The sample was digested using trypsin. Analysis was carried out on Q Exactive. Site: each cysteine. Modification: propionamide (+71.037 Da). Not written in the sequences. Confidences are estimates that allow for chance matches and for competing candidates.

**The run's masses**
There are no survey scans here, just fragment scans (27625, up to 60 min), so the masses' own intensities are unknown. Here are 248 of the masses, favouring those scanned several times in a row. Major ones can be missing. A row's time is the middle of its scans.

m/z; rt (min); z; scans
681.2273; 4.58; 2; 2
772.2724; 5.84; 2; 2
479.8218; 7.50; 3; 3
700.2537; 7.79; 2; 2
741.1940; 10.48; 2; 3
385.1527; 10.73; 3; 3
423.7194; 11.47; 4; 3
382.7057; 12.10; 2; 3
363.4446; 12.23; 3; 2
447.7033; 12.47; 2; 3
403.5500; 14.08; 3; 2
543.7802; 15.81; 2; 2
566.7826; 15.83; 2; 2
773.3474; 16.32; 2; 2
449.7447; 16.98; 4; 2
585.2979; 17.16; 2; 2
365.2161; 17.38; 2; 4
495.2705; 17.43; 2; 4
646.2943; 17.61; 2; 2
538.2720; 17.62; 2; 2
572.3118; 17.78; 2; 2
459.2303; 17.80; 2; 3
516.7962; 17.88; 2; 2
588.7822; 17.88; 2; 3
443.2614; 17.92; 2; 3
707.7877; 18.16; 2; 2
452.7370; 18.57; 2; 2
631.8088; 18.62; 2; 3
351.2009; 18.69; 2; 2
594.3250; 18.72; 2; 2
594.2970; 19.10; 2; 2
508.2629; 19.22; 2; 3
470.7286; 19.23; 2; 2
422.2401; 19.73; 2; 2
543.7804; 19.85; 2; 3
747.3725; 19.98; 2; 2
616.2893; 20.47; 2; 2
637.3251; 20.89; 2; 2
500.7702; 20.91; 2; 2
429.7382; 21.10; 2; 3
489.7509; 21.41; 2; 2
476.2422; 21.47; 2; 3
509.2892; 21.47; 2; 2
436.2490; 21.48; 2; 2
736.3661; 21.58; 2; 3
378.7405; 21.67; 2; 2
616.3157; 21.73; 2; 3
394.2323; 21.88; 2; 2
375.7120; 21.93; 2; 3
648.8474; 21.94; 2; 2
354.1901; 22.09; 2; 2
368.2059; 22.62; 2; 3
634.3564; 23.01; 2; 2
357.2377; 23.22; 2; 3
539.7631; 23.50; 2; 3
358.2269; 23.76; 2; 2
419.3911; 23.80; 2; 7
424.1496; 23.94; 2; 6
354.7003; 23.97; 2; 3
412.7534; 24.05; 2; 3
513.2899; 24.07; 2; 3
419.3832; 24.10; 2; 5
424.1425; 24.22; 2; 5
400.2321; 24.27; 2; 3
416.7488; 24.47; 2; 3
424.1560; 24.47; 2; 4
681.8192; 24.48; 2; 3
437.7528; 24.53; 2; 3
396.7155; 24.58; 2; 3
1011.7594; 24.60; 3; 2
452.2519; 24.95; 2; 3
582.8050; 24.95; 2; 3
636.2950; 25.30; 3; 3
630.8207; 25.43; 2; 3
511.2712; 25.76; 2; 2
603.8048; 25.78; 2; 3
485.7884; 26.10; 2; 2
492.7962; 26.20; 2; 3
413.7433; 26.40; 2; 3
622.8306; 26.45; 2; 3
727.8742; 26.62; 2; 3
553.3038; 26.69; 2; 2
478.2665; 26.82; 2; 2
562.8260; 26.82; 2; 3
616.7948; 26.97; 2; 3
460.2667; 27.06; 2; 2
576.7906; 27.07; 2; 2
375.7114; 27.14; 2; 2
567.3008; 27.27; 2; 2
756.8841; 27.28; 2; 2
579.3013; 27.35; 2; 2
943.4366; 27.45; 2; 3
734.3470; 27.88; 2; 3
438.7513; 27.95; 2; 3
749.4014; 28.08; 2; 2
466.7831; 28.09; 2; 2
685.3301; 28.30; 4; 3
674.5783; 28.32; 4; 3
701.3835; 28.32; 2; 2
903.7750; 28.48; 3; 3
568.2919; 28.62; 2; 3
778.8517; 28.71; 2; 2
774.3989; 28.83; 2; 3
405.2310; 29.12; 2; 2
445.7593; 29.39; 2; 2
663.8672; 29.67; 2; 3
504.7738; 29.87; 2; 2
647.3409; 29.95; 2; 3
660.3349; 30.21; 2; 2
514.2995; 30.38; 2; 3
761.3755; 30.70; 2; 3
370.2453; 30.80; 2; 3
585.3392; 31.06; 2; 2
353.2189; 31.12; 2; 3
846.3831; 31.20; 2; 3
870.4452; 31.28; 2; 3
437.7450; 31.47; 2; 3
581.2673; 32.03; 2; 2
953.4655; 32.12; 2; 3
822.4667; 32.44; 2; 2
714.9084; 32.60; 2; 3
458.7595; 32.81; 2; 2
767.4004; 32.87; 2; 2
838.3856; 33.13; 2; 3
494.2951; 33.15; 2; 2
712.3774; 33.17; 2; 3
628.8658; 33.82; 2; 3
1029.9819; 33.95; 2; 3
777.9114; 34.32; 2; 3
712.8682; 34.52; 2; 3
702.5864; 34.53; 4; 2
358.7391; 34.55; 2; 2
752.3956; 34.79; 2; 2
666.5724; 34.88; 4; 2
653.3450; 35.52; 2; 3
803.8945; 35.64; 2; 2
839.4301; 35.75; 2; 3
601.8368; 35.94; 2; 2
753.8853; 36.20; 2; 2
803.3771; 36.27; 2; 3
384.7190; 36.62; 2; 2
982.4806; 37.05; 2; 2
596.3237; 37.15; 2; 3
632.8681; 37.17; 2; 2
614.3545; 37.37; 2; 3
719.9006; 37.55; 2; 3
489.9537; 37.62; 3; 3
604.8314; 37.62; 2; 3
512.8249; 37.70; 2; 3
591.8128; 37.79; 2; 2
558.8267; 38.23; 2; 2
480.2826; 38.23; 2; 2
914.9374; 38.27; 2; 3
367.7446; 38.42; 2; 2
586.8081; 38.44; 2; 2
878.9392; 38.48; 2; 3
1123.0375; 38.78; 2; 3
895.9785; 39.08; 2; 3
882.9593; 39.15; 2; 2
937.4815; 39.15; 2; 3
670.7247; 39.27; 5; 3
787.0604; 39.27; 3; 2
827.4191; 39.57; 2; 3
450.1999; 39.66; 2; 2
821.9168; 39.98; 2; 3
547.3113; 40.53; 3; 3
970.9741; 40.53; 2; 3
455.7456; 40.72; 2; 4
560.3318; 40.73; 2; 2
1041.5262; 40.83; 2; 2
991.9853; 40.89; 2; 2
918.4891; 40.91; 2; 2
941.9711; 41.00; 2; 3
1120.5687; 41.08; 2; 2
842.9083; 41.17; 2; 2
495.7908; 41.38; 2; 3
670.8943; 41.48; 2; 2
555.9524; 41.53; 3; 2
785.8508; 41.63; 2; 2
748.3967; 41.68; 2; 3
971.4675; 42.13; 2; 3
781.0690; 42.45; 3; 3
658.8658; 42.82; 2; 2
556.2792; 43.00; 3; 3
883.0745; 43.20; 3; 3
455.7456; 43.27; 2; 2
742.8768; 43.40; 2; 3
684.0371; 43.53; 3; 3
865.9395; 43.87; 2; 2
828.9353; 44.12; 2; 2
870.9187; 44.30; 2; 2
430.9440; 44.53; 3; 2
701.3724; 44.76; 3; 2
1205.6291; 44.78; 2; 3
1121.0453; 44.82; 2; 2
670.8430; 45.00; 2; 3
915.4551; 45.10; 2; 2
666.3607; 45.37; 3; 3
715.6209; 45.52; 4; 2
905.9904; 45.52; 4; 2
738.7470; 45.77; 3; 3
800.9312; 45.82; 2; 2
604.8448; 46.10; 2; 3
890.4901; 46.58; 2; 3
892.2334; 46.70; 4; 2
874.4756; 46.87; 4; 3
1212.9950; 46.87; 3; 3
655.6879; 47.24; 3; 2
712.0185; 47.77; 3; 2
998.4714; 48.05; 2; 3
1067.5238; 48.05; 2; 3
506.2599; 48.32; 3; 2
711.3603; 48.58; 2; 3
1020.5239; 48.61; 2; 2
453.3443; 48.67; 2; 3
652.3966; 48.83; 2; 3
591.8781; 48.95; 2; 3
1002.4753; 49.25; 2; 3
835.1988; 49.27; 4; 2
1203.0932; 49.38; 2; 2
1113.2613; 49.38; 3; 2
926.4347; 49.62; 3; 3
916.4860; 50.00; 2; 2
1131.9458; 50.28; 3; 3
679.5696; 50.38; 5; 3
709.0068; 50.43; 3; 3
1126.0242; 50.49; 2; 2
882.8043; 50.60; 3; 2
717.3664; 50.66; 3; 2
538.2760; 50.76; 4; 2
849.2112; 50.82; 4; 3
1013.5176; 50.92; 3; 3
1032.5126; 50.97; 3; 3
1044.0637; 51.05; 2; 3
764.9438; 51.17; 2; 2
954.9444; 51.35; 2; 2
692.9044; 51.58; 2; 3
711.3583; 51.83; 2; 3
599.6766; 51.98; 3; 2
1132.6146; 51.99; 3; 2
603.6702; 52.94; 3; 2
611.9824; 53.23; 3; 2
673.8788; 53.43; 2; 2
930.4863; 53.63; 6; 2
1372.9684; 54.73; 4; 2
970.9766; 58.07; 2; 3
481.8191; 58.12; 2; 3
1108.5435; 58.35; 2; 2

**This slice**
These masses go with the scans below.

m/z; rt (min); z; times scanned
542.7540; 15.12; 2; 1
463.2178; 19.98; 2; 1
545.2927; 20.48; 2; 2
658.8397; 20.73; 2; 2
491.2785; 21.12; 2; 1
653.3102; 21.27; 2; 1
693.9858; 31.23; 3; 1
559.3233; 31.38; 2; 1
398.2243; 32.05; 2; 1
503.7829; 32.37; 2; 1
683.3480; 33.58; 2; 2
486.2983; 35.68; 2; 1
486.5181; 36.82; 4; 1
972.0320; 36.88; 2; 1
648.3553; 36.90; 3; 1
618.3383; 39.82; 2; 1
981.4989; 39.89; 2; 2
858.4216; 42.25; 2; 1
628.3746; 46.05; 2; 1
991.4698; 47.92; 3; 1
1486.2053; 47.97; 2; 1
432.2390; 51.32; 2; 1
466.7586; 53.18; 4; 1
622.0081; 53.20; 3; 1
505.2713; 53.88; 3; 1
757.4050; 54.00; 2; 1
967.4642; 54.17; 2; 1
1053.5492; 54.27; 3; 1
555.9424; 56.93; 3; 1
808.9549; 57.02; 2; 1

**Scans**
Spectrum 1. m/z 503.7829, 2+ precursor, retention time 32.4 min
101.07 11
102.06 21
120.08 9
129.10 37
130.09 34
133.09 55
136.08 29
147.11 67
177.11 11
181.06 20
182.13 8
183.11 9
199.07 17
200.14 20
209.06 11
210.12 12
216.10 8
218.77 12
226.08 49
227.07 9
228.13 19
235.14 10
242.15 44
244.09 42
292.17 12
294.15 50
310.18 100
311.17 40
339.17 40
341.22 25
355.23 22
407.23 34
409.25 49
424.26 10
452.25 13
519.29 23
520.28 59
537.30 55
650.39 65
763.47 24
Rank 1: ENLLQVYK
Confidence: almost certain
Alternative assignments: nothing close
Peak identities:
101.07 11 imm. Q
102.06 21 a1
120.08 9 ?
129.10 37 y1-H2O
130.09 34 y1-NH3
133.09 55 ?
136.08 29 imm. Y
147.11 67 y1
177.11 11 ?
181.06 20 ?
182.13 8 ?
183.11 9 ?
199.07 17 ?
200.14 20 NL-CO internal
209.06 11 ?
210.12 12 ?
216.10 8 a2
218.77 12 ?
226.08 49 b2-H2O
227.07 9 b2-NH3
228.13 19 NL internal
235.14 10 ?
242.15 44 LQ internal
244.09 42 b2
292.17 12 y2-H2O
294.15 50 ?
310.18 100 y2
311.17 40 ?
339.17 40 b3-H2O
341.22 25 NLL internal
355.23 22 LLQ internal
407.23 34 ?
409.25 49 y3
424.26 10 ?
452.25 13 b4-H2O
519.29 23 y4-H2O
520.28 59 y4-NH3
537.30 55 y4
650.39 65 y5
763.47 24 y6

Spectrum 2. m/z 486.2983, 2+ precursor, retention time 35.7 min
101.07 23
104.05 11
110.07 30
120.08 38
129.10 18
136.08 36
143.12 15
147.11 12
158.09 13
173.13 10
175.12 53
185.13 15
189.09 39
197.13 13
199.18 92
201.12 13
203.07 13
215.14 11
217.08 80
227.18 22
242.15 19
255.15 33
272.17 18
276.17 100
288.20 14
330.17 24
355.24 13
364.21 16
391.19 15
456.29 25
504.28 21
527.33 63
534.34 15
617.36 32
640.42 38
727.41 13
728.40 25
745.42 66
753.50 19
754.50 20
Rank 1: LIQLLDTR
Confidence: almost certain
Alternative assignments: nothing close
Peak identities:
101.07 23 imm. Q
104.05 11 ?
110.07 30 ?
120.08 38 ?
129.10 18 ?
136.08 36 ?
143.12 15 ?
147.11 12 ?
158.09 13 y1-NH3
173.13 10 ?
175.12 53 y1
185.13 15 ?
189.09 39 DT-CO internal
197.13 13 ?
199.18 92 a2
201.12 13 ?
203.07 13 ?
215.14 11 ?
217.08 80 DT internal
227.18 22 b2
242.15 19 IQ internal
255.15 33 ?
272.17 18 ?
276.17 100 y2
288.20 14 ?
330.17 24 LDT internal
355.24 13 b3
364.21 16 y6-H2O++
391.19 15 y3
456.29 25 ?
504.28 21 y4
527.33 63 ?
534.34 15 ?
617.36 32 y5
640.42 38 ?
727.41 13 y6-H2O
728.40 25 y6-NH3
745.42 66 y6
753.50 19 ?
754.50 20 ?

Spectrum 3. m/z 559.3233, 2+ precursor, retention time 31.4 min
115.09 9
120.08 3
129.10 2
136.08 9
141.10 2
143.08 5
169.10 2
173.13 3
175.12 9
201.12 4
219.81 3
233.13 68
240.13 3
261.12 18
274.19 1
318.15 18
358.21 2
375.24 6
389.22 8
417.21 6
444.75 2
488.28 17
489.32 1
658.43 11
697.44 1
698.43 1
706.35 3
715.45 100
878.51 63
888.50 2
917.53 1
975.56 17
Rank 1: ISDSALRTVR
Confidence: more likely than not
Alternative assignments: nothing close
Peak identities:
115.09 9 ?
120.08 3 ?
129.10 2 ?
136.08 9 ?
141.10 2 ?
143.08 5 ?
169.10 2 ?
173.13 3 a2
175.12 9 y1
201.12 4 b2
219.81 3 ?
233.13 68 ?
240.13 3 ?
261.12 18 ?
274.19 1 y2
318.15 18 ?
358.21 2 y3-NH3
375.24 6 y3
389.22 8 ?
417.21 6 ?
444.75 2 ?
488.28 17 ?
489.32 1 ?
658.43 11 ?
697.44 1 ?
698.43 1 y6-NH3
706.35 3 ?
715.45 100 ?
878.51 63 ?
888.50 2 ?
917.53 1 ?
975.56 17 ?

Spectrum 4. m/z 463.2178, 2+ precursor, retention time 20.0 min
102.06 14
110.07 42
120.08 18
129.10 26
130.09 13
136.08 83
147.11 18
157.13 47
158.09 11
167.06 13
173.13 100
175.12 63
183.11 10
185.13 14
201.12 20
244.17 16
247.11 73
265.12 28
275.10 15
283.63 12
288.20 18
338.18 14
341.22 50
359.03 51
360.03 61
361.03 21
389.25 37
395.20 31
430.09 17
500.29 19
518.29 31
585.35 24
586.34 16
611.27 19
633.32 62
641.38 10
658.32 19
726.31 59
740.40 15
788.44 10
Rank 1: EYDETLR
Confidence: almost certain
Alternative assignments: nothing close
Peak identities:
102.06 14 a1
110.07 42 ?
120.08 18 ?
129.10 26 ?
130.09 13 ?
136.08 83 imm. Y
147.11 18 ?
157.13 47 ?
158.09 11 y1-NH3
167.06 13 ?
173.13 100 ?
175.12 63 y1
183.11 10 ?
185.13 14 ?
201.12 20 ?
244.17 16 ?
247.11 73 ?
265.12 28 a2
275.10 15 b2-H2O
283.63 12 ?
288.20 18 y2
338.18 14 ?
341.22 50 ?
359.03 51 ?
360.03 61 ?
361.03 21 ?
389.25 37 y3
395.20 31 ?
430.09 17 ?
500.29 19 y4-H2O
518.29 31 y4
585.35 24 ?
586.34 16 ?
611.27 19 ?
633.32 62 y5
641.38 10 ?
658.32 19 ?
726.31 59 ?
740.40 15 ?
788.44 10 ?

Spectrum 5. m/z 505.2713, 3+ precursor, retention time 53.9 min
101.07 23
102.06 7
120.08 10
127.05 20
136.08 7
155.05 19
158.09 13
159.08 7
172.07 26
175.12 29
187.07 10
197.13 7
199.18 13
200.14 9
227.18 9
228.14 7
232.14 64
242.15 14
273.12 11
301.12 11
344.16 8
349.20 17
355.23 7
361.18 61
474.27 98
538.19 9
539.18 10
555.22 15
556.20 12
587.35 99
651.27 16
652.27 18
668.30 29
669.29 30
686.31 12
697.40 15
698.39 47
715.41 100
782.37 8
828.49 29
Rank 1: GNTGENLLQLLEGR
Confidence: almost certain
Alternative assignments: nothing close
Peak identities:
101.07 23 imm. Q
102.06 7 imm. E
120.08 10 ?
127.05 20 ?
136.08 7 ?
155.05 19 b2-NH3
158.09 13 y1-NH3
159.08 7 TG internal
172.07 26 b2
175.12 29 y1
187.07 10 GE internal
197.13 7 ?
199.18 13 LL-CO internal
200.14 9 NL-CO internal
227.18 9 LL internal
228.14 7 NL internal
232.14 64 y2
242.15 14 LQ internal
273.12 11 b3
301.12 11 GEN internal
344.16 8 y3-NH3
349.20 17 y6-H2O++
355.23 7 LLQ internal
361.18 61 y3
474.27 98 y4
538.19 9 ?
539.18 10 ?
555.22 15 b6-H2O
556.20 12 b6-NH3
587.35 99 y5
651.27 16 ?
652.27 18 ?
668.30 29 b7-H2O
669.29 30 b7-NH3
686.31 12 b7
697.40 15 y6-H2O
698.39 47 y6-NH3
715.41 100 y6
782.37 8 b8-NH3
828.49 29 y7

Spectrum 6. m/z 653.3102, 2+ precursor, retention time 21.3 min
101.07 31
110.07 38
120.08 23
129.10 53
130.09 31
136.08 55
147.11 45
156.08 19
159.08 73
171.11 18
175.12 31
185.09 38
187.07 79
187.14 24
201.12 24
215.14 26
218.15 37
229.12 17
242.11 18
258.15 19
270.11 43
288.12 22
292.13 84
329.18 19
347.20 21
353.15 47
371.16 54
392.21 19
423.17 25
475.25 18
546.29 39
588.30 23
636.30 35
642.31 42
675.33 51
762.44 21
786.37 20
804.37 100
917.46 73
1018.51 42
Rank 1: DATTLEEAQEAK
Confidence: highly likely
Alternative assignments: nothing close
Peak identities:
101.07 31 imm. Q
110.07 38 ?
120.08 23 ?
129.10 53 y1-H2O
130.09 31 y1-NH3
136.08 55 ?
147.11 45 y1
156.08 19 ?
159.08 73 a2
171.11 18 ?
175.12 31 ?
185.09 38 ?
187.07 79 b2
187.14 24 TL-CO internal
201.12 24 y2-NH3
215.14 26 TL internal
218.15 37 y2
229.12 17 ?
242.11 18 ?
258.15 19 ?
270.11 43 b3-H2O
288.12 22 b3
292.13 84 ?
329.18 19 y3-H2O
347.20 21 y3
353.15 47 ?
371.16 54 b4-H2O
392.21 19 ?
423.17 25 ?
475.25 18 y4
546.29 39 y5
588.30 23 ?
636.30 35 ?
642.31 42 ?
675.33 51 y6
762.44 21 ?
786.37 20 y7-H2O
804.37 100 y7
917.46 73 y8
1018.51 42 y9

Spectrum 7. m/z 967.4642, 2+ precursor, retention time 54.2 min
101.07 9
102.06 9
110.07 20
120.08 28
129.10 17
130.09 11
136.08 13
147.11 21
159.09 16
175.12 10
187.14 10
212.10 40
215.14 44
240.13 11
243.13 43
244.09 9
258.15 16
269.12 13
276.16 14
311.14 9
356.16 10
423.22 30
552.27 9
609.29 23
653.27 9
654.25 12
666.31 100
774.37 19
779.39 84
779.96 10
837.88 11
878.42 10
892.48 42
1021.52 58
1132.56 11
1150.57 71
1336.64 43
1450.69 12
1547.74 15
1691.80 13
Rank 1: IESGPNWEEILGGEFEK
Confidence: almost certain
Alternative assignments: nothing close
Peak identities:
101.07 9 ?
102.06 9 imm. E
110.07 20 ?
120.08 28 imm. F
129.10 17 y1-H2O
130.09 11 y1-NH3
136.08 13 ?
147.11 21 y1
159.09 16 imm. W
175.12 10 ?
187.14 10 ?
212.10 40 PN internal
215.14 44 a2
240.13 11 ?
243.13 43 b2
244.09 9 GGE internal
258.15 16 y2-H2O
269.12 13 GPN internal
276.16 14 y2
311.14 9 ?
356.16 10 SGPN internal
423.22 30 y3
552.27 9 y4
609.29 23 y5
653.27 9 ?
654.25 12 ?
666.31 100 y6
774.37 19 y13++
779.39 84 y7
779.96 10 ?
837.88 11 y15-NH3++
878.42 10 ?
892.48 42 y8
1021.52 58 y9
1132.56 11 y10-H2O
1150.57 71 y10
1336.64 43 y11
1450.69 12 y12
1547.74 15 y13
1691.80 13 y15

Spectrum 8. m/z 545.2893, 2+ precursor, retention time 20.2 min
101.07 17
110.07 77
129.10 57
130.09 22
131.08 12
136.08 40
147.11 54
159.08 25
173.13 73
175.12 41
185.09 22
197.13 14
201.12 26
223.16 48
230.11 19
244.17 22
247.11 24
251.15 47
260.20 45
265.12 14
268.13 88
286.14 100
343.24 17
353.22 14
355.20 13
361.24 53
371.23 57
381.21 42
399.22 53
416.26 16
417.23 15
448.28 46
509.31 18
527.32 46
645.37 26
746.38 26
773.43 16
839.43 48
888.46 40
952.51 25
Rank 1: HLTYIESAR
Confidence: highly likely
Alternative assignments: nothing close
Peak identities:
101.07 17 ?
110.07 77 imm. H
129.10 57 ?
130.09 22 ?
131.08 12 ?
136.08 40 imm. Y
147.11 54 ?
159.08 25 ?
173.13 73 ?
175.12 41 y1
185.09 22 ?
197.13 14 ?
201.12 26 ?
223.16 48 a2
230.11 19 ?
244.17 22 ?
247.11 24 ?
251.15 47 b2
260.20 45 ?
265.12 14 ?
268.13 88 ?
286.14 100 ?
343.24 17 ?
353.22 14 ?
355.20 13 ?
361.24 53 ?
371.23 57 ?
381.21 42 ?
399.22 53 ?
416.26 16 ?
417.23 15 ?
448.28 46 ?
509.31 18 ?
527.32 46 ?
645.37 26 ?
746.38 26 ?
773.43 16 ?
839.43 48 y7
888.46 40 ?
952.51 25 y8

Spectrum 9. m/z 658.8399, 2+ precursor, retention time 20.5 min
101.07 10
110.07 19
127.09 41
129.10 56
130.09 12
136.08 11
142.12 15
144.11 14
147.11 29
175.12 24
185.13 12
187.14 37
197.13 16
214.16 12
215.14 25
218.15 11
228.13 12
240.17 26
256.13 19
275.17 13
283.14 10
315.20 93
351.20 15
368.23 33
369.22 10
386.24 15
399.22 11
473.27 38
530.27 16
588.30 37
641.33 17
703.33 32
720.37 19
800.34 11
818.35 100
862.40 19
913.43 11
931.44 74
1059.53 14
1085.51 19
Rank 1: KEKEPAQETEK
Confidence: more likely than not
Alternative assignments: nothing close
Peak identities:
101.07 10 imm. Q
110.07 19 ?
127.09 41 ?
129.10 56 y1-H2O
130.09 12 y1-NH3
136.08 11 ?
142.12 15 ?
144.11 14 ?
147.11 29 y1
175.12 24 ?
185.13 12 ?
187.14 37 ?
197.13 16 ?
214.16 12 ?
215.14 25 ?
218.15 11 ?
228.13 12 ?
240.17 26 ?
256.13 19 ?
275.17 13 ?
283.14 10 ?
315.20 93 ?
351.20 15 ?
368.23 33 b3-H2O
369.22 10 b3-NH3
386.24 15 b3
399.22 11 ?
473.27 38 ?
530.27 16 y9++
588.30 37 ?
641.33 17 ?
703.33 32 ?
720.37 19 ?
800.34 11 ?
818.35 100 ?
862.40 19 ?
913.43 11 y8-H2O
931.44 74 y8
1059.53 14 y9
1085.51 19 ?

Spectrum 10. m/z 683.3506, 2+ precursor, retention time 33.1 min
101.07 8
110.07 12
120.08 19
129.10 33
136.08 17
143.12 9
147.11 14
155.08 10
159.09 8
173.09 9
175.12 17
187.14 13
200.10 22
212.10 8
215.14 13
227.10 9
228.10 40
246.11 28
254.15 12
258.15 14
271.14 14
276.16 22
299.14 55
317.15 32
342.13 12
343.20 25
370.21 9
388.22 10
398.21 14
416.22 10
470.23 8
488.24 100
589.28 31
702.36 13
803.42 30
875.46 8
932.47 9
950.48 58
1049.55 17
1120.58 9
Rank 1: SGTAVFTLTPDEK
Confidence: almost certain
Alternative assignments: nothing close
Peak identities:
101.07 8 ?
110.07 12 ?
120.08 19 imm. F
129.10 33 y1-H2O
136.08 17 ?
143.12 9 ?
147.11 14 y1
155.08 10 TA-H2O internal
159.09 8 ?
173.09 9 TA internal
175.12 17 ?
187.14 13 TL-CO internal
200.10 22 ?
212.10 8 ?
215.14 13 TL internal
227.10 9 ?
228.10 40 b3-H2O
246.11 28 b3
254.15 12 ?
258.15 14 y2-H2O
271.14 14 ?
276.16 22 y2
299.14 55 b4-H2O
317.15 32 b4
342.13 12 PDE internal
343.20 25 ?
370.21 9 ?
388.22 10 a5
398.21 14 b5-H2O
416.22 10 b5
470.23 8 y4-H2O
488.24 100 y4
589.28 31 y5
702.36 13 y6
803.42 30 y7
875.46 8 ?
932.47 9 y8-H2O
950.48 58 y8
1049.55 17 y9
1120.58 9 y10

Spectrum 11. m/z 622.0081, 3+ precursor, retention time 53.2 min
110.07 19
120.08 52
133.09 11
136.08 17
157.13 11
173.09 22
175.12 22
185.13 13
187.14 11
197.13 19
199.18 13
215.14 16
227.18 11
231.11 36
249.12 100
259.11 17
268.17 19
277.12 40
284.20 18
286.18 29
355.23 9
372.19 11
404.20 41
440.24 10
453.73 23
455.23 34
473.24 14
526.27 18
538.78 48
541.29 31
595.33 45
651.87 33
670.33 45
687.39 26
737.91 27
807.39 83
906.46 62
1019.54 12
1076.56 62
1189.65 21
Rank 1: EFLTALLGIVHETGHAR
Confidence: almost certain
Alternative assignments: nothing close
Peak identities:
110.07 19 imm. H
120.08 52 imm. F
133.09 11 ?
136.08 17 ?
157.13 11 AL-CO internal
173.09 22 TA internal
175.12 22 y1
185.13 13 AL internal
187.14 11 LT-CO internal
197.13 19 LT-H2O internal
199.18 13 LL-CO internal
215.14 16 LT internal
227.18 11 LL internal
231.11 36 ?
249.12 100 a2
259.11 17 b2-H2O
268.17 19 LTA-H2O internal
277.12 40 b2
284.20 18 LLG internal
286.18 29 LTA internal
355.23 9 ALLG internal
372.19 11 b3-H2O
404.20 41 y7++
440.24 10 y4
453.73 23 y8++
455.23 34 ?
473.24 14 b4-H2O
526.27 18 ?
538.78 48 y10++
541.29 31 y5
595.33 45 y11++
651.87 33 y12++
670.33 45 y6
687.39 26 y13++
737.91 27 y14++
807.39 83 y7
906.46 62 y8
1019.54 12 y9
1076.56 62 y10
1189.65 21 y11

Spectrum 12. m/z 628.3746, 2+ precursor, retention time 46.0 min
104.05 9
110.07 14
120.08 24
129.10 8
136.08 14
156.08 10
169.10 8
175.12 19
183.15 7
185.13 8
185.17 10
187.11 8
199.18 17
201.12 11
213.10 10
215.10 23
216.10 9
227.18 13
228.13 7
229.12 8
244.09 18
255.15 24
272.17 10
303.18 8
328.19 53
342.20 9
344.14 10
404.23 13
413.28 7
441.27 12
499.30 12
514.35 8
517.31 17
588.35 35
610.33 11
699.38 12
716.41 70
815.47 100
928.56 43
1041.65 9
Rank 1: VDIIVQALTGAR
Confidence: almost certain
Alternative assignments: nothing close
Peak identities:
104.05 9 ?
110.07 14 ?
120.08 24 ?
129.10 8 ?
136.08 14 ?
156.08 10 ?
169.10 8 ?
175.12 19 y1
183.15 7 ?
185.13 8 AL internal
185.17 10 ?
187.11 8 a2
199.18 17 II-CO internal
201.12 11 DI-CO internal
213.10 10 ?
215.10 23 b2
216.10 9 ?
227.18 13 II internal
228.13 7 VQ internal
229.12 8 DI internal
244.09 18 ?
255.15 24 ?
272.17 10 ?
303.18 8 y3
328.19 53 b3
342.20 9 DII internal
344.14 10 ?
404.23 13 y4
413.28 7 a4
441.27 12 b4
499.30 12 y5-H2O
514.35 8 ?
517.31 17 y5
588.35 35 y6
610.33 11 ?
699.38 12 y7-NH3
716.41 70 y7
815.47 100 y8
928.56 43 y9
1041.65 9 y10

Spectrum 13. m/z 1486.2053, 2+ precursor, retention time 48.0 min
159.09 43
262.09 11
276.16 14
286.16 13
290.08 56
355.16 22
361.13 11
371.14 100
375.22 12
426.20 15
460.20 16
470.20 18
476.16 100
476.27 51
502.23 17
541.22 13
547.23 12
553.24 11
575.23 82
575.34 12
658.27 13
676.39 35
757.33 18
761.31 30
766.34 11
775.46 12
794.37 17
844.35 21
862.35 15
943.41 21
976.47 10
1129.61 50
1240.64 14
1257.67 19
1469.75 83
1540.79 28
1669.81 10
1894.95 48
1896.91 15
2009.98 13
Rank 1: DCWVWTVDPQEAPDQPEQVTVTVEK isolated at M+1
Confidence: almost certain
Alternative assignments: nothing close
Peak identities:
159.09 43 imm. W
262.09 11 a2
276.16 14 y2
286.16 13 WV internal
290.08 56 b2
355.16 22 PQE internal
361.13 11 CW internal
371.14 100 ?
375.22 12 y3
426.20 15 PQEA internal
460.20 16 CWV internal
470.20 18 ?
476.16 100 b3
476.27 51 y4
502.23 17 WTVD internal
541.22 13 ?
547.23 12 a4
553.24 11 ?
575.23 82 b4
575.34 12 y5
658.27 13 ?
676.39 35 y6
757.33 18 ?
761.31 30 b5
766.34 11 ?
775.46 12 y7
794.37 17 ?
844.35 21 b6-H2O
862.35 15 b6
943.41 21 b7-H2O
976.47 10 ?
1129.61 50 y10
1240.64 14 y11-NH3
1257.67 19 y11
1469.75 83 y13
1540.79 28 y14
1669.81 10 ?
1894.95 48 y17
1896.91 15 ?
2009.98 13 y18

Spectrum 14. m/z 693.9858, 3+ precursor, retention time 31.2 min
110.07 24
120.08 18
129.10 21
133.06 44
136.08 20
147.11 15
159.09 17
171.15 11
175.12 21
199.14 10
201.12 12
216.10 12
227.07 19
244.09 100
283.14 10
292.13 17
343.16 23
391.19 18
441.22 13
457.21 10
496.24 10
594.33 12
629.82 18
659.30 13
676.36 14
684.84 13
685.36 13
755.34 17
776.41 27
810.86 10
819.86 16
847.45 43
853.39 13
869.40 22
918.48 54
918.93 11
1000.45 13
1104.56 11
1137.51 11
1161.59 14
Rank 1: DQVVEAATEHFGHYGYEK
Confidence: almost certain
Alternative assignments: nothing close
Peak identities:
110.07 24 imm. H
120.08 18 imm. F
129.10 21 y1-H2O
133.06 44 ?
136.08 20 imm. Y
147.11 15 y1
159.09 17 ?
171.15 11 VV-CO internal
175.12 21 ?
199.14 10 VV internal
201.12 12 ?
216.10 12 a2
227.07 19 b2-NH3
244.09 100 b2
283.14 10 ?
292.13 17 ?
343.16 23 b3
391.19 18 ?
441.22 13 ?
457.21 10 ?
496.24 10 y4
594.33 12 ?
629.82 18 ?
659.30 13 y5
676.36 14 ?
684.84 13 ?
685.36 13 ?
755.34 17 y13++
776.41 27 ?
810.86 10 y14-H2O++
819.86 16 y14++
847.45 43 ?
853.39 13 y7
869.40 22 y15++
918.48 54 ?
918.93 11 y16++
1000.45 13 y8
1104.56 11 ?
1137.51 11 y9
1161.59 14 ?

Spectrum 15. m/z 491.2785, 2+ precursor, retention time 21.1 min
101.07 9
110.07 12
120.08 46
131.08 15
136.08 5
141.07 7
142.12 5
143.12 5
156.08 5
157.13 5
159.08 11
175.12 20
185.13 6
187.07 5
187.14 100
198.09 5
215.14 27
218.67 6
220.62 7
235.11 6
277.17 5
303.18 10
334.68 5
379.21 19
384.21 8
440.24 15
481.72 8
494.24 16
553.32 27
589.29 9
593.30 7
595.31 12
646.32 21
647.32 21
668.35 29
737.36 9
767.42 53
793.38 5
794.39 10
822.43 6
Rank 1: TIVDLHGAR
Confidence: almost certain
Alternative assignments: nothing close
Peak identities:
101.07 9 ?
110.07 12 imm. H
120.08 46 ?
131.08 15 ?
136.08 5 ?
141.07 7 ?
142.12 5 ?
143.12 5 ?
156.08 5 ?
157.13 5 ?
159.08 11 ?
175.12 20 y1
185.13 6 ?
187.07 5 ?
187.14 100 a2
198.09 5 ?
215.14 27 b2
218.67 6 ?
220.62 7 y4++
235.11 6 ?
277.17 5 y5++
303.18 10 y3
334.68 5 y6++
379.21 19 LHGA internal
384.21 8 y7++
440.24 15 y4
481.72 8 ?
494.24 16 ?
553.32 27 y5
589.29 9 ?
593.30 7 ?
595.31 12 ?
646.32 21 ?
647.32 21 ?
668.35 29 y6
737.36 9 ?
767.42 53 y7
793.38 5 ?
794.39 10 ?
822.43 6 ?

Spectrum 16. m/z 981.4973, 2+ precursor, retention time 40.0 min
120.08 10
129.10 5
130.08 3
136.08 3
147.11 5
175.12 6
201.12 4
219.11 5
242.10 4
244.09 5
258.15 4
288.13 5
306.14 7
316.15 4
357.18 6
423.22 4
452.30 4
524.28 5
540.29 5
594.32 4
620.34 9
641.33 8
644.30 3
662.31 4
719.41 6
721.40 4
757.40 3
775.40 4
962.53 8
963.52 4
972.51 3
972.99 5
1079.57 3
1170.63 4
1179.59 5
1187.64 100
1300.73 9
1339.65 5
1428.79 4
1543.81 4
Rank 1: RPVVPGDQMVMEVTFEK
Confidence: highly likely
Alternative assignments: nothing close
Peak identities:
120.08 10 imm. F
129.10 5 y1-H2O
130.08 3 y1-NH3
136.08 3 ?
147.11 5 y1
175.12 6 ?
201.12 4 ?
219.11 5 ?
242.10 4 ?
244.09 5 ?
258.15 4 y2-H2O
288.13 5 ?
306.14 7 ?
316.15 4 ?
357.18 6 ?
423.22 4 y3
452.30 4 b4
524.28 5 y4
540.29 5 b10++
594.32 4 ?
620.34 9 ?
641.33 8 ?
644.30 3 ?
662.31 4 ?
719.41 6 ?
721.40 4 b7
757.40 3 ?
775.40 4 ?
962.53 8 ?
963.52 4 ?
972.51 3 ?
972.99 5 parent-NH3++
1079.57 3 b10
1170.63 4 ?
1179.59 5 ?
1187.64 100 ?
1300.73 9 ?
1339.65 5 b12
1428.79 4 ?
1543.81 4 ?
Probably co-isolated: FASLDQLPQGSVVGTSSLR/2 at m/z 981.52, with y1 175.12, b2 219.11, b3 306.14, y6 620.34, b6 662.31, y7 719.41, b7 775.40, y10 962.53, y12 1187.64, y13 1300.73, y14 1428.79, y15 1543.81

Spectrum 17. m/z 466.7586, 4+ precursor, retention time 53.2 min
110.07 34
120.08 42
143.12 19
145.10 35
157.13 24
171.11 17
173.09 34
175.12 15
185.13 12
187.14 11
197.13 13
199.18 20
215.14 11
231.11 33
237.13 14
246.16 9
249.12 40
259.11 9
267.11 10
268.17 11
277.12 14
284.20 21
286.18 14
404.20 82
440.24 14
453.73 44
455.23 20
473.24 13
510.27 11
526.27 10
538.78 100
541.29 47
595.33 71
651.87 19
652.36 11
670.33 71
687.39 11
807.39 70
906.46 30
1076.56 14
The same neutral mass as scan 11, at another charge and at about the same time. The peaks in common include scan 11's y7++, y8, y8++, y10, y10++, y11++, y12++ and y13++.
Rank 1: EFLTALLGIVHETGHAR
Confidence: almost certain
Alternative assignments: nothing close
Peak identities:
110.07 34 imm. H
120.08 42 imm. F
143.12 19 LG-CO internal
145.10 35 TA-CO internal
157.13 24 AL-CO internal
171.11 17 LG internal
173.09 34 TA internal
175.12 15 y1
185.13 12 AL internal
187.14 11 LT-CO internal
197.13 13 LT-H2O internal
199.18 20 ?
215.14 11 LT internal
231.11 33 ?
237.13 14 VH internal
246.16 9 y2
249.12 40 a2
259.11 9 b2-H2O
267.11 10 HE internal
268.17 11 LTA-H2O internal
277.12 14 b2
284.20 21 LLG internal
286.18 14 LTA internal
404.20 82 y7++
440.24 14 y4
453.73 44 y8++
455.23 20 ?
473.24 13 b4-H2O
510.27 11 y9++
526.27 10 ?
538.78 100 y10++
541.29 47 y5
595.33 71 y11++
651.87 19 y12++
652.36 11 ?
670.33 71 y6
687.39 11 y13++
807.39 70 y7
906.46 30 y8
1076.56 14 y10

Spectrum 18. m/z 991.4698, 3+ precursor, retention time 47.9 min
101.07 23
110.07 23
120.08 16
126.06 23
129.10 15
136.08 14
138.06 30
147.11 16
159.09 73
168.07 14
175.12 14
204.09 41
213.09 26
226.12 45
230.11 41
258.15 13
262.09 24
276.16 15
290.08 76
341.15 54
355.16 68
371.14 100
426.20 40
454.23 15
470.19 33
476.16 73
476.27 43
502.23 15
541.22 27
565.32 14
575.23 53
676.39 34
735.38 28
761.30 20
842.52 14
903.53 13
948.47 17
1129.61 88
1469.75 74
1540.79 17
Rank 1: DCWVWTVDPQEAPDQPEQVTVTVEK isolated at M+2
Confidence: highly likely
Alternative assignments: DCWVWTVDPQ[+0.9840]EAPDQPEQVTVTVEK isolated at M+1 (less likely)
Either deamidation, or the instrument picked a heavier isotope.
Peak identities, assuming the first:
101.07 23 imm. Q
110.07 23 ?
120.08 16 ?
126.06 23 ?
129.10 15 y1-H2O
136.08 14 ?
138.06 30 ?
147.11 16 y1
159.09 73 imm. W
168.07 14 ?
175.12 14 ?
204.09 41 ?
213.09 26 DP internal
226.12 45 PQ internal
230.11 41 ?
258.15 13 y2-H2O
262.09 24 a2
276.16 15 y2
290.08 76 b2
341.15 54 DPQ internal
355.16 68 PQE internal
371.14 100 ?
426.20 40 PQEA internal
454.23 15 PEQV internal
470.19 33 DPQE internal
476.16 73 b3
476.27 43 y4
502.23 15 WTVD internal
541.22 27 ?
565.32 14 ?
575.23 53 b4
676.39 34 y6
735.38 28 y13++
761.30 20 b5
842.52 14 ?
903.53 13 ?
948.47 17 ?
1129.61 88 y10
1469.75 74 y13
1540.79 17 y14

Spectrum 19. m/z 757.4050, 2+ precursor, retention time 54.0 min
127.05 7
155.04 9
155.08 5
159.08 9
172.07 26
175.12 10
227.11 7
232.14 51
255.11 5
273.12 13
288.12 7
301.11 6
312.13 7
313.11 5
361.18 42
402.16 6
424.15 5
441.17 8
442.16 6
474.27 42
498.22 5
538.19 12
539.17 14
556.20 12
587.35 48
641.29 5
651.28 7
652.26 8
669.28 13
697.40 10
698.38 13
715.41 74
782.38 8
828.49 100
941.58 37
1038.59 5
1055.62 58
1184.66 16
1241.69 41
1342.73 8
Same neutral mass as scan 5, at another charge and at about the same time. The peaks in common include scan 5's b3, y1, y2, y3, y4, y5, y6 and y7.
Rank 1: GNTGENLLQLLEGR
Confidence: almost certain
Alternative assignments: nothing close
Peak identities:
127.05 7 ?
155.04 9 b2-NH3
155.08 5 ?
159.08 9 TG internal
172.07 26 b2
175.12 10 y1
227.11 7 ?
232.14 51 y2
255.11 5 b3-H2O
273.12 13 b3
288.12 7 TGE internal
301.11 6 GEN internal
312.13 7 b4-H2O
313.11 5 b4-NH3
361.18 42 y3
402.16 6 NTGE internal
424.15 5 ?
441.17 8 b5-H2O
442.16 6 b5-NH3
474.27 42 y4
498.22 5 ?
538.19 12 ?
539.17 14 ?
556.20 12 b6-NH3
587.35 48 y5
641.29 5 ?
651.28 7 ?
652.26 8 ?
669.28 13 b7-NH3
697.40 10 y6-H2O
698.38 13 y6-NH3
715.41 74 y6
782.38 8 ?
828.49 100 y7
941.58 37 y8
1038.59 5 y9-NH3
1055.62 58 y9
1184.66 16 y10
1241.69 41 y11
1342.73 8 y12

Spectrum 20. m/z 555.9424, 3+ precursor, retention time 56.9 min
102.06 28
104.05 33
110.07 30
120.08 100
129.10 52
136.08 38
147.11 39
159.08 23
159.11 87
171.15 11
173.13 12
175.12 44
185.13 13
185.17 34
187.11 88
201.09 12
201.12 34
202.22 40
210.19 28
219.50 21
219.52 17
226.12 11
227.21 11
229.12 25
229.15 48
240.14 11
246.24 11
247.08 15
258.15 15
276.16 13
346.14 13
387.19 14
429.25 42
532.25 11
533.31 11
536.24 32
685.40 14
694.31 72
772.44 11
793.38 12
Rank 1: SVMDVVELVSAMEEK
Confidence: almost certain
Alternative assignments: nothing close
Peak identities:
102.06 28 imm. E
104.05 33 imm. M
110.07 30 ?
120.08 100 ?
129.10 52 y1-H2O
136.08 38 ?
147.11 39 y1
159.08 23 ?
159.11 87 a2
171.15 11 ?
173.13 12 ?
175.12 44 ?
185.13 13 ?
185.17 34 ?
187.11 88 b2
201.09 12 ?
201.12 34 ?
202.22 40 ?
210.19 28 ?
219.50 21 ?
219.52 17 ?
226.12 11 ?
227.21 11 ?
229.12 25 ?
229.15 48 ?
240.14 11 ?
246.24 11 ?
247.08 15 ?
258.15 15 y2-H2O
276.16 13 y2
346.14 13 VMD internal
387.19 14 y3-H2O
429.25 42 ?
532.25 11 b5
533.31 11 ?
536.24 32 y4
685.40 14 ?
694.31 72 y6
772.44 11 ?
793.38 12 y7

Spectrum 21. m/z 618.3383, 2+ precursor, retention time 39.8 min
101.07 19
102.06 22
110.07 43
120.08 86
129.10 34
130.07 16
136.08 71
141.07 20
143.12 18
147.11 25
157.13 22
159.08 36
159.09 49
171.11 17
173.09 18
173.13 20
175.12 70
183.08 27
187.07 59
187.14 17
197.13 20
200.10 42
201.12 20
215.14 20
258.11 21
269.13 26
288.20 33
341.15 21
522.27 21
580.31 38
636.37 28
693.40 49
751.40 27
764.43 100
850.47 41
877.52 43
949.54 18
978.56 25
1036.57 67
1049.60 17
Rank 1: GEATLALYELR
Confidence: almost certain
Alternative assignments: nothing close
Peak identities:
101.07 19 ?
102.06 22 imm. E
110.07 43 ?
120.08 86 ?
129.10 34 ?
130.07 16 ?
136.08 71 imm. Y
141.07 20 ?
143.12 18 ?
147.11 25 ?
157.13 22 ?
159.08 36 a2
159.09 49 ?
171.11 17 ?
173.09 18 AT internal
173.13 20 ?
175.12 70 y1
183.08 27 ?
187.07 59 b2
187.14 17 TL-CO internal
197.13 20 TL-H2O internal
200.10 42 ?
201.12 20 ?
215.14 20 TL internal
258.11 21 b3
269.13 26 ?
288.20 33 y2
341.15 21 b4-H2O
522.27 21 ?
580.31 38 y4
636.37 28 ?
693.40 49 y5
751.40 27 ?
764.43 100 y6
850.47 41 ?
877.52 43 y7
949.54 18 ?
978.56 25 y8
1036.57 67 ?
1049.60 17 y9

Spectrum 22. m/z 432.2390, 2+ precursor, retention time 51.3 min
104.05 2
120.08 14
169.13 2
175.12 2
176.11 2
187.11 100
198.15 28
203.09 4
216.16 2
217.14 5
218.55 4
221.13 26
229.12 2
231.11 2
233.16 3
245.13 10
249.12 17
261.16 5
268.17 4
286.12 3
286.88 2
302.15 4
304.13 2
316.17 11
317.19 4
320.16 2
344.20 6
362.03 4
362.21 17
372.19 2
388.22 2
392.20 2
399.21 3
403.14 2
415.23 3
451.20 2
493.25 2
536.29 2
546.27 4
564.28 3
Rank 1: TFLMALPA
Confidence: highly likely
Alternative assignments: nothing close
Peak identities:
104.05 2 imm. M
120.08 14 imm. F
169.13 2 ?
175.12 2 ?
176.11 2 ?
187.11 100 y2
198.15 28 ?
203.09 4 MA internal
216.16 2 ?
217.14 5 LM-CO internal
218.55 4 ?
221.13 26 a2
229.12 2 ?
231.11 2 b2-H2O
233.16 3 FL-CO internal
245.13 10 LM internal
249.12 17 b2
261.16 5 FL internal
268.17 4 ?
286.12 3 ?
286.88 2 ?
302.15 4 ?
304.13 2 ?
316.17 11 LMA internal
317.19 4 ?
320.16 2 ?
344.20 6 b3-H2O
362.03 4 ?
362.21 17 b3
372.19 2 ?
388.22 2 ?
392.20 2 FLM internal
399.21 3 ?
403.14 2 ?
415.23 3 ?
451.20 2 ?
493.25 2 b4
536.29 2 a5
546.27 4 ?
564.28 3 b5

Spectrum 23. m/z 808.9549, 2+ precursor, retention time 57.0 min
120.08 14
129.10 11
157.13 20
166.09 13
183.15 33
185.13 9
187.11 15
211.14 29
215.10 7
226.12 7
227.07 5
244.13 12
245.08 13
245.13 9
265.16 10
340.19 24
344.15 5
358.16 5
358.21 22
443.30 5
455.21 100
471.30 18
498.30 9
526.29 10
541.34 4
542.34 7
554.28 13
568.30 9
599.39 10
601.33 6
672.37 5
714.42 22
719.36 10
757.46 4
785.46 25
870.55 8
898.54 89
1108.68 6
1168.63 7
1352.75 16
Rank 1: AIDKPFLLPIEDVF
Confidence: almost certain
Alternative assignments: nothing close
Peak identities:
120.08 14 imm. F
129.10 11 ?
157.13 20 a2
166.09 13 y1
183.15 33 ?
185.13 9 b2
187.11 15 ?
211.14 29 ?
215.10 7 ?
226.12 7 ?
227.07 5 ?
244.13 12 ?
245.08 13 ?
245.13 9 ?
265.16 10 y2
340.19 24 PIE internal
344.15 5 EDV internal
358.16 5 IED internal
358.21 22 PFL internal
443.30 5 ?
455.21 100 PIED internal
471.30 18 PFLL internal
498.30 9 b9++
526.29 10 ?
541.34 4 ?
542.34 7 ?
554.28 13 PIEDV internal
568.30 9 ?
599.39 10 ?
601.33 6 ?
672.37 5 b6
714.42 22 ?
719.36 10 y6
757.46 4 a7
785.46 25 b7
870.55 8 a8
898.54 89 b8
1108.68 6 b10
1168.63 7 ?
1352.75 16 b12

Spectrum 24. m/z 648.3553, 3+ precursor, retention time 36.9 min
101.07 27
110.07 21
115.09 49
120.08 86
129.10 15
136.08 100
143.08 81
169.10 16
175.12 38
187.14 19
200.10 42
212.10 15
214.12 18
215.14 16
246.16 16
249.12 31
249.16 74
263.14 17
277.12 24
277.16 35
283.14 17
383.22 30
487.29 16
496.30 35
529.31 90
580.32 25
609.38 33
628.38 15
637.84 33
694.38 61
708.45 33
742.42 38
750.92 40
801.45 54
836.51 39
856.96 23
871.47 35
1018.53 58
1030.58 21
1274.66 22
Rank 1: AAAQTLLDEGHQVILHAR
Confidence: almost certain
Alternative assignments: nothing close
Peak identities:
101.07 27 imm. Q
110.07 21 imm. H
115.09 49 a2
120.08 86 ?
129.10 15 ?
136.08 100 ?
143.08 81 b2
169.10 16 ?
175.12 38 y1
187.14 19 TL-CO internal
200.10 42 AQ internal
212.10 15 ?
214.12 18 b3
215.14 16 TL internal
246.16 16 y2
249.12 31 ?
249.16 74 ?
263.14 17 ?
277.12 24 ?
277.16 35 ?
283.14 17 ?
383.22 30 y3
487.29 16 y8++
496.30 35 y4
529.31 90 ?
580.32 25 y10++
609.38 33 y5
628.38 15 ?
637.84 33 y11++
694.38 61 y12++
708.45 33 y6
742.42 38 ?
750.92 40 y13++
801.45 54 y14++
836.51 39 y7
856.96 23 y15-NH3++
871.47 35 ?
1018.53 58 ?
1030.58 21 y9
1274.66 22 y11
Probably co-isolated: YLFENVPVGTR/2 at m/z 647.85, with b2 277.16, y5 529.31, y6 628.38, y7 742.42, y8 871.47, y9 1018.53

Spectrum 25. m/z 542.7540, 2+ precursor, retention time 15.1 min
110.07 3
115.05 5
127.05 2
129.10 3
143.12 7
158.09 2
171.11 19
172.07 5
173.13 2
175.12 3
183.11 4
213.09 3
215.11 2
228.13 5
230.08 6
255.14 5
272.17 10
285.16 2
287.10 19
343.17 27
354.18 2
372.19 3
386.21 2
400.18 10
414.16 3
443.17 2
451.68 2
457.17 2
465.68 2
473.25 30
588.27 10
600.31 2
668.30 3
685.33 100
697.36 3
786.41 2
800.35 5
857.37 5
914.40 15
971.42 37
Rank 1: LGGGDPDSNPR
Confidence: almost certain
Alternative assignments: nothing close
Peak identities:
110.07 3 ?
115.05 5 GG internal
127.05 2 ?
129.10 3 ?
143.12 7 a2
158.09 2 y1-NH3
171.11 19 b2
172.07 5 GGG internal
173.13 2 ?
175.12 3 y1
183.11 4 ?
213.09 3 DP internal
215.11 2 ?
228.13 5 b3
230.08 6 GGD internal
255.14 5 y2-NH3
272.17 10 y2
285.16 2 b4
287.10 19 GGGD internal
343.17 27 y6++
354.18 2 ?
372.19 3 a5
386.21 2 y3
400.18 10 b5
414.16 3 PDSN internal
443.17 2 ?
451.68 2 ?
457.17 2 ?
465.68 2 ?
473.25 30 y4
588.27 10 y5
600.31 2 ?
668.30 3 y6-NH3
685.33 100 y6
697.36 3 ?
786.41 2 ?
800.35 5 y7
857.37 5 y8
914.40 15 y9
971.42 37 y10

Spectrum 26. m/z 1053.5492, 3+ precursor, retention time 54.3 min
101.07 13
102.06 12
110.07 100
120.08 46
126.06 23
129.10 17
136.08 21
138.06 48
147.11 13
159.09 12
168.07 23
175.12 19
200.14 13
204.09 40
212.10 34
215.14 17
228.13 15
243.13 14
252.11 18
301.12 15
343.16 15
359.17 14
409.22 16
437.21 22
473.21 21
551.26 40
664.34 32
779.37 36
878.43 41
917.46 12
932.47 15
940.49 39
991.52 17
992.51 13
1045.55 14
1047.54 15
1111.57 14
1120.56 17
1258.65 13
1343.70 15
Rank 1: not identified

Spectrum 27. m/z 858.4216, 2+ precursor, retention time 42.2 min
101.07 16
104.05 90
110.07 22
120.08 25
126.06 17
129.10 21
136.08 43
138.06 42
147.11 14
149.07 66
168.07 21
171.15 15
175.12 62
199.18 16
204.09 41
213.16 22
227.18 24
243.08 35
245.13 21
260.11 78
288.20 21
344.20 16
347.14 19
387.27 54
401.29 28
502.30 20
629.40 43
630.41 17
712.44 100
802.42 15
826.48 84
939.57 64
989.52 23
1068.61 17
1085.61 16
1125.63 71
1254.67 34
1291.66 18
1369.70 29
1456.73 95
Rank 1: MQSDEGEINPVDILR
Confidence: more likely than not
Alternative assignments: MQSDEGEINPIDVLR (less likely)
Another sequence also explains some of the peaks.
Peak identities, assuming the first:
101.07 16 imm. Q
104.05 90 imm. M
110.07 22 ?
120.08 25 ?
126.06 17 ?
129.10 21 ?
136.08 43 ?
138.06 42 ?
147.11 14 ?
149.07 66 ?
168.07 21 ?
171.15 15 ?
175.12 62 y1
199.18 16 IL-CO internal
204.09 41 ?
213.16 22 ?
227.18 24 IL internal
243.08 35 b2-NH3
245.13 21 ?
260.11 78 b2
288.20 21 y2
344.20 16 ?
347.14 19 b3
387.27 54 ?
401.29 28 y3
502.30 20 ?
629.40 43 ?
630.41 17 ?
712.44 100 y6
802.42 15 ?
826.48 84 y7
939.57 64 y8
989.52 23 ?
1068.61 17 y9
1085.61 16 ?
1125.63 71 y10
1254.67 34 y11
1291.66 18 ?
1369.70 29 y12
1456.73 95 y13

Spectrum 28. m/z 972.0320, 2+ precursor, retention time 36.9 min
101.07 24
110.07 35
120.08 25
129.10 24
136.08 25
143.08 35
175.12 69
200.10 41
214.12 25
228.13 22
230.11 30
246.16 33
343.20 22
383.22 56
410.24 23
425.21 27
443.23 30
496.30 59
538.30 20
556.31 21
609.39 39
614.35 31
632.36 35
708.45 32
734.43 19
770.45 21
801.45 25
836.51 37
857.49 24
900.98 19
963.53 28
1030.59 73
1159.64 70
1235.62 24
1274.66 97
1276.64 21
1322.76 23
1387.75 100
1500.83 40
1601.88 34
Same neutral mass as scan 24, in a different charge state and at about the same time. Shared peaks include scan 24's y3, y4, y5, y6, y7, y9, y11 and y14++.
Rank 1: AAAQTLLDEGHQVILHAR
Confidence: almost certain
Alternative assignments: nothing close
Peak identities:
101.07 24 imm. Q
110.07 35 imm. H
120.08 25 ?
129.10 24 ?
136.08 25 ?
143.08 35 b2
175.12 69 y1
200.10 41 AQ internal
214.12 25 b3
228.13 22 QV internal
230.11 30 QT internal
246.16 33 y2
343.20 22 QTL internal
383.22 56 y3
410.24 23 ?
425.21 27 b5-H2O
443.23 30 b5
496.30 59 y4
538.30 20 b6-H2O
556.31 21 b6
609.39 39 y5
614.35 31 ?
632.36 35 ?
708.45 32 y6
734.43 19 ?
770.45 21 ?
801.45 25 y14++
836.51 37 y7
857.49 24 ?
900.98 19 y16++
963.53 28 ?
1030.59 73 y9
1159.64 70 y10
1235.62 24 b12
1274.66 97 y11
1276.64 21 ?
1322.76 23 ?
1387.75 100 y12
1500.83 40 y13
1601.88 34 y14

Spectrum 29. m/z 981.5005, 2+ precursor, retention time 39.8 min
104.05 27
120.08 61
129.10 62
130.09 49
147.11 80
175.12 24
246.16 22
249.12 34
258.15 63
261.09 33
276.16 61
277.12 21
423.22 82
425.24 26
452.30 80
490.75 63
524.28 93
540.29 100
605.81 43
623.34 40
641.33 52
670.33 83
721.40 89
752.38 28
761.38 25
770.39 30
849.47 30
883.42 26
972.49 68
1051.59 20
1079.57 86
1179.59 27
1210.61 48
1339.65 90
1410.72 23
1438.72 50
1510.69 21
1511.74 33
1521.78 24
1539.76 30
The same precursor as scan 16 and at about the same time. Shared peaks include scan 16's b4, b7, b10, b10++, b12, y1, y3 and y4.
Rank 1: RPVVPGDQMVMEVTFEK
Confidence: almost certain
Alternative assignments: nothing close
Peak identities:
104.05 27 imm. M
120.08 61 imm. F
129.10 62 y1-H2O
130.09 49 y1-NH3
147.11 80 y1
175.12 24 ?
246.16 22 ?
249.12 34 TF internal
258.15 63 y2-H2O
261.09 33 ME internal
276.16 61 y2
277.12 21 FE internal
423.22 82 y3
425.24 26 b8++
452.30 80 b4
490.75 63 b9++
524.28 93 y4
540.29 100 b10++
605.81 43 b11++
623.34 40 y5
641.33 52 ?
670.33 83 b12++
721.40 89 b7
752.38 28 y6
761.38 25 b14-H2O++
770.39 30 b14++
849.47 30 b8
883.42 26 y7
972.49 68 parent-H2O++
1051.59 20 ?
1079.57 86 b10
1179.59 27 ?
1210.61 48 b11
1339.65 90 b12
1410.72 23 ?
1438.72 50 b13
1510.69 21 y13
1511.74 33 ?
1521.78 24 ?
1539.76 30 b14

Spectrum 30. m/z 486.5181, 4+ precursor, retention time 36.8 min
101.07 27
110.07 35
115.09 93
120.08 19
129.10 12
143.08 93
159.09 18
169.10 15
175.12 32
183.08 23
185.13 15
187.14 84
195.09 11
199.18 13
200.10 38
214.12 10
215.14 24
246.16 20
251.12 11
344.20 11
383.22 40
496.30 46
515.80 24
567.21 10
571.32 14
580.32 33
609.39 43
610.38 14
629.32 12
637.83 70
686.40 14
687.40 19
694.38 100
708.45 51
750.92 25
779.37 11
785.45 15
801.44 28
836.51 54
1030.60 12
The same neutral mass as scan 24, at another charge and at about the same time. Shared peaks include scan 24's y6, y7, y9, y10++, y11++, y12++, y13++ and y14++.
Rank 1: AAAQTLLDEGHQVILHAR
Confidence: almost certain
Alternative assignments: nothing close
Peak identities:
101.07 27 imm. Q
110.07 35 imm. H
115.09 93 a2
120.08 19 ?
129.10 12 ?
143.08 93 b2
159.09 18 ?
169.10 15 ?
175.12 32 y1
183.08 23 ?
185.13 15 ?
187.14 84 TL-CO internal
195.09 11 GH internal
199.18 13 ?
200.10 38 AQ internal
214.12 10 b3
215.14 24 TL internal
246.16 20 y2
251.12 11 ?
344.20 11 y9+++
383.22 40 y3
496.30 46 y4
515.80 24 y9++
567.21 10 ?
571.32 14 y10-H2O++
580.32 33 y10++
609.39 43 y5
610.38 14 ?
629.32 12 y11-NH3++
637.83 70 y11++
686.40 14 ?
687.40 19 ?
694.38 100 y12++
708.45 51 y6
750.92 25 y13++
779.37 11 ?
785.45 15 ?
801.44 28 y14++
836.51 54 y7
1030.60 12 y9

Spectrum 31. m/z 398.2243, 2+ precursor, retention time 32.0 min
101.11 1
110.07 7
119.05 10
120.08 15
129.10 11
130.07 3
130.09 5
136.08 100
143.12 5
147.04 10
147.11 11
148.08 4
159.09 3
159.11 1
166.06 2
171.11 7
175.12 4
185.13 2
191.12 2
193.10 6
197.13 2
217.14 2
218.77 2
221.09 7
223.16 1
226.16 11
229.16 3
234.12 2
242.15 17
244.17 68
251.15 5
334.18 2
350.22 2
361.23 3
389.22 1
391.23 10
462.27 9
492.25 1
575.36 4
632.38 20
Rank 1: unknown

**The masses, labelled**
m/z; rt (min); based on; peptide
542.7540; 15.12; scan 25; LGGGDPDSNPR
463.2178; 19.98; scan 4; EYDETLR
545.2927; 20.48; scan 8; HLTYIESAR
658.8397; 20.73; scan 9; KEKEPAQETEK (uncertain)
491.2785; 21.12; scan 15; TIVDLHGAR
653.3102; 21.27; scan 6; DATTLEEAQEAK
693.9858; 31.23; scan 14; DQVVEAATEHFGHYGYEK
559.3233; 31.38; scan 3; ISDSALRTVR (uncertain)
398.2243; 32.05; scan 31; not assigned
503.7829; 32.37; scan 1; ENLLQVYK
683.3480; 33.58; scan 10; SGTAVFTLTPDEK
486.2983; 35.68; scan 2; LIQLLDTR
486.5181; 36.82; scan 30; AAAQTLLDEGHQVILHAR
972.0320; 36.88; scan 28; AAAQTLLDEGHQVILHAR
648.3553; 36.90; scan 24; AAAQTLLDEGHQVILHAR
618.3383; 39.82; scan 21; GEATLALYELR
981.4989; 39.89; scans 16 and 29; RPVVPGDQMVMEVTFEK
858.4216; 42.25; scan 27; MQSDEGEINPVDILR (uncertain)
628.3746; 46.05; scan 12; VDIIVQALTGAR
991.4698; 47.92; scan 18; DCWVWTVDPQEAPDQPEQVTVTVEK isolated at M+2
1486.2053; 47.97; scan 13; DCWVWTVDPQEAPDQPEQVTVTVEK isolated at M+1
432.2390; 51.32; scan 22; TFLMALPA
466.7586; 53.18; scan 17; EFLTALLGIVHETGHAR
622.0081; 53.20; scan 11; EFLTALLGIVHETGHAR
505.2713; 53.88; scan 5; GNTGENLLQLLEGR
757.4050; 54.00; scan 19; GNTGENLLQLLEGR
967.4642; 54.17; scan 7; IESGPNWEEILGGEFEK
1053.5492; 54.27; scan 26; not assigned
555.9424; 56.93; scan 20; SVMDVVELVSAMEEK
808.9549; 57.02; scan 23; AIDKPFLLPIEDVF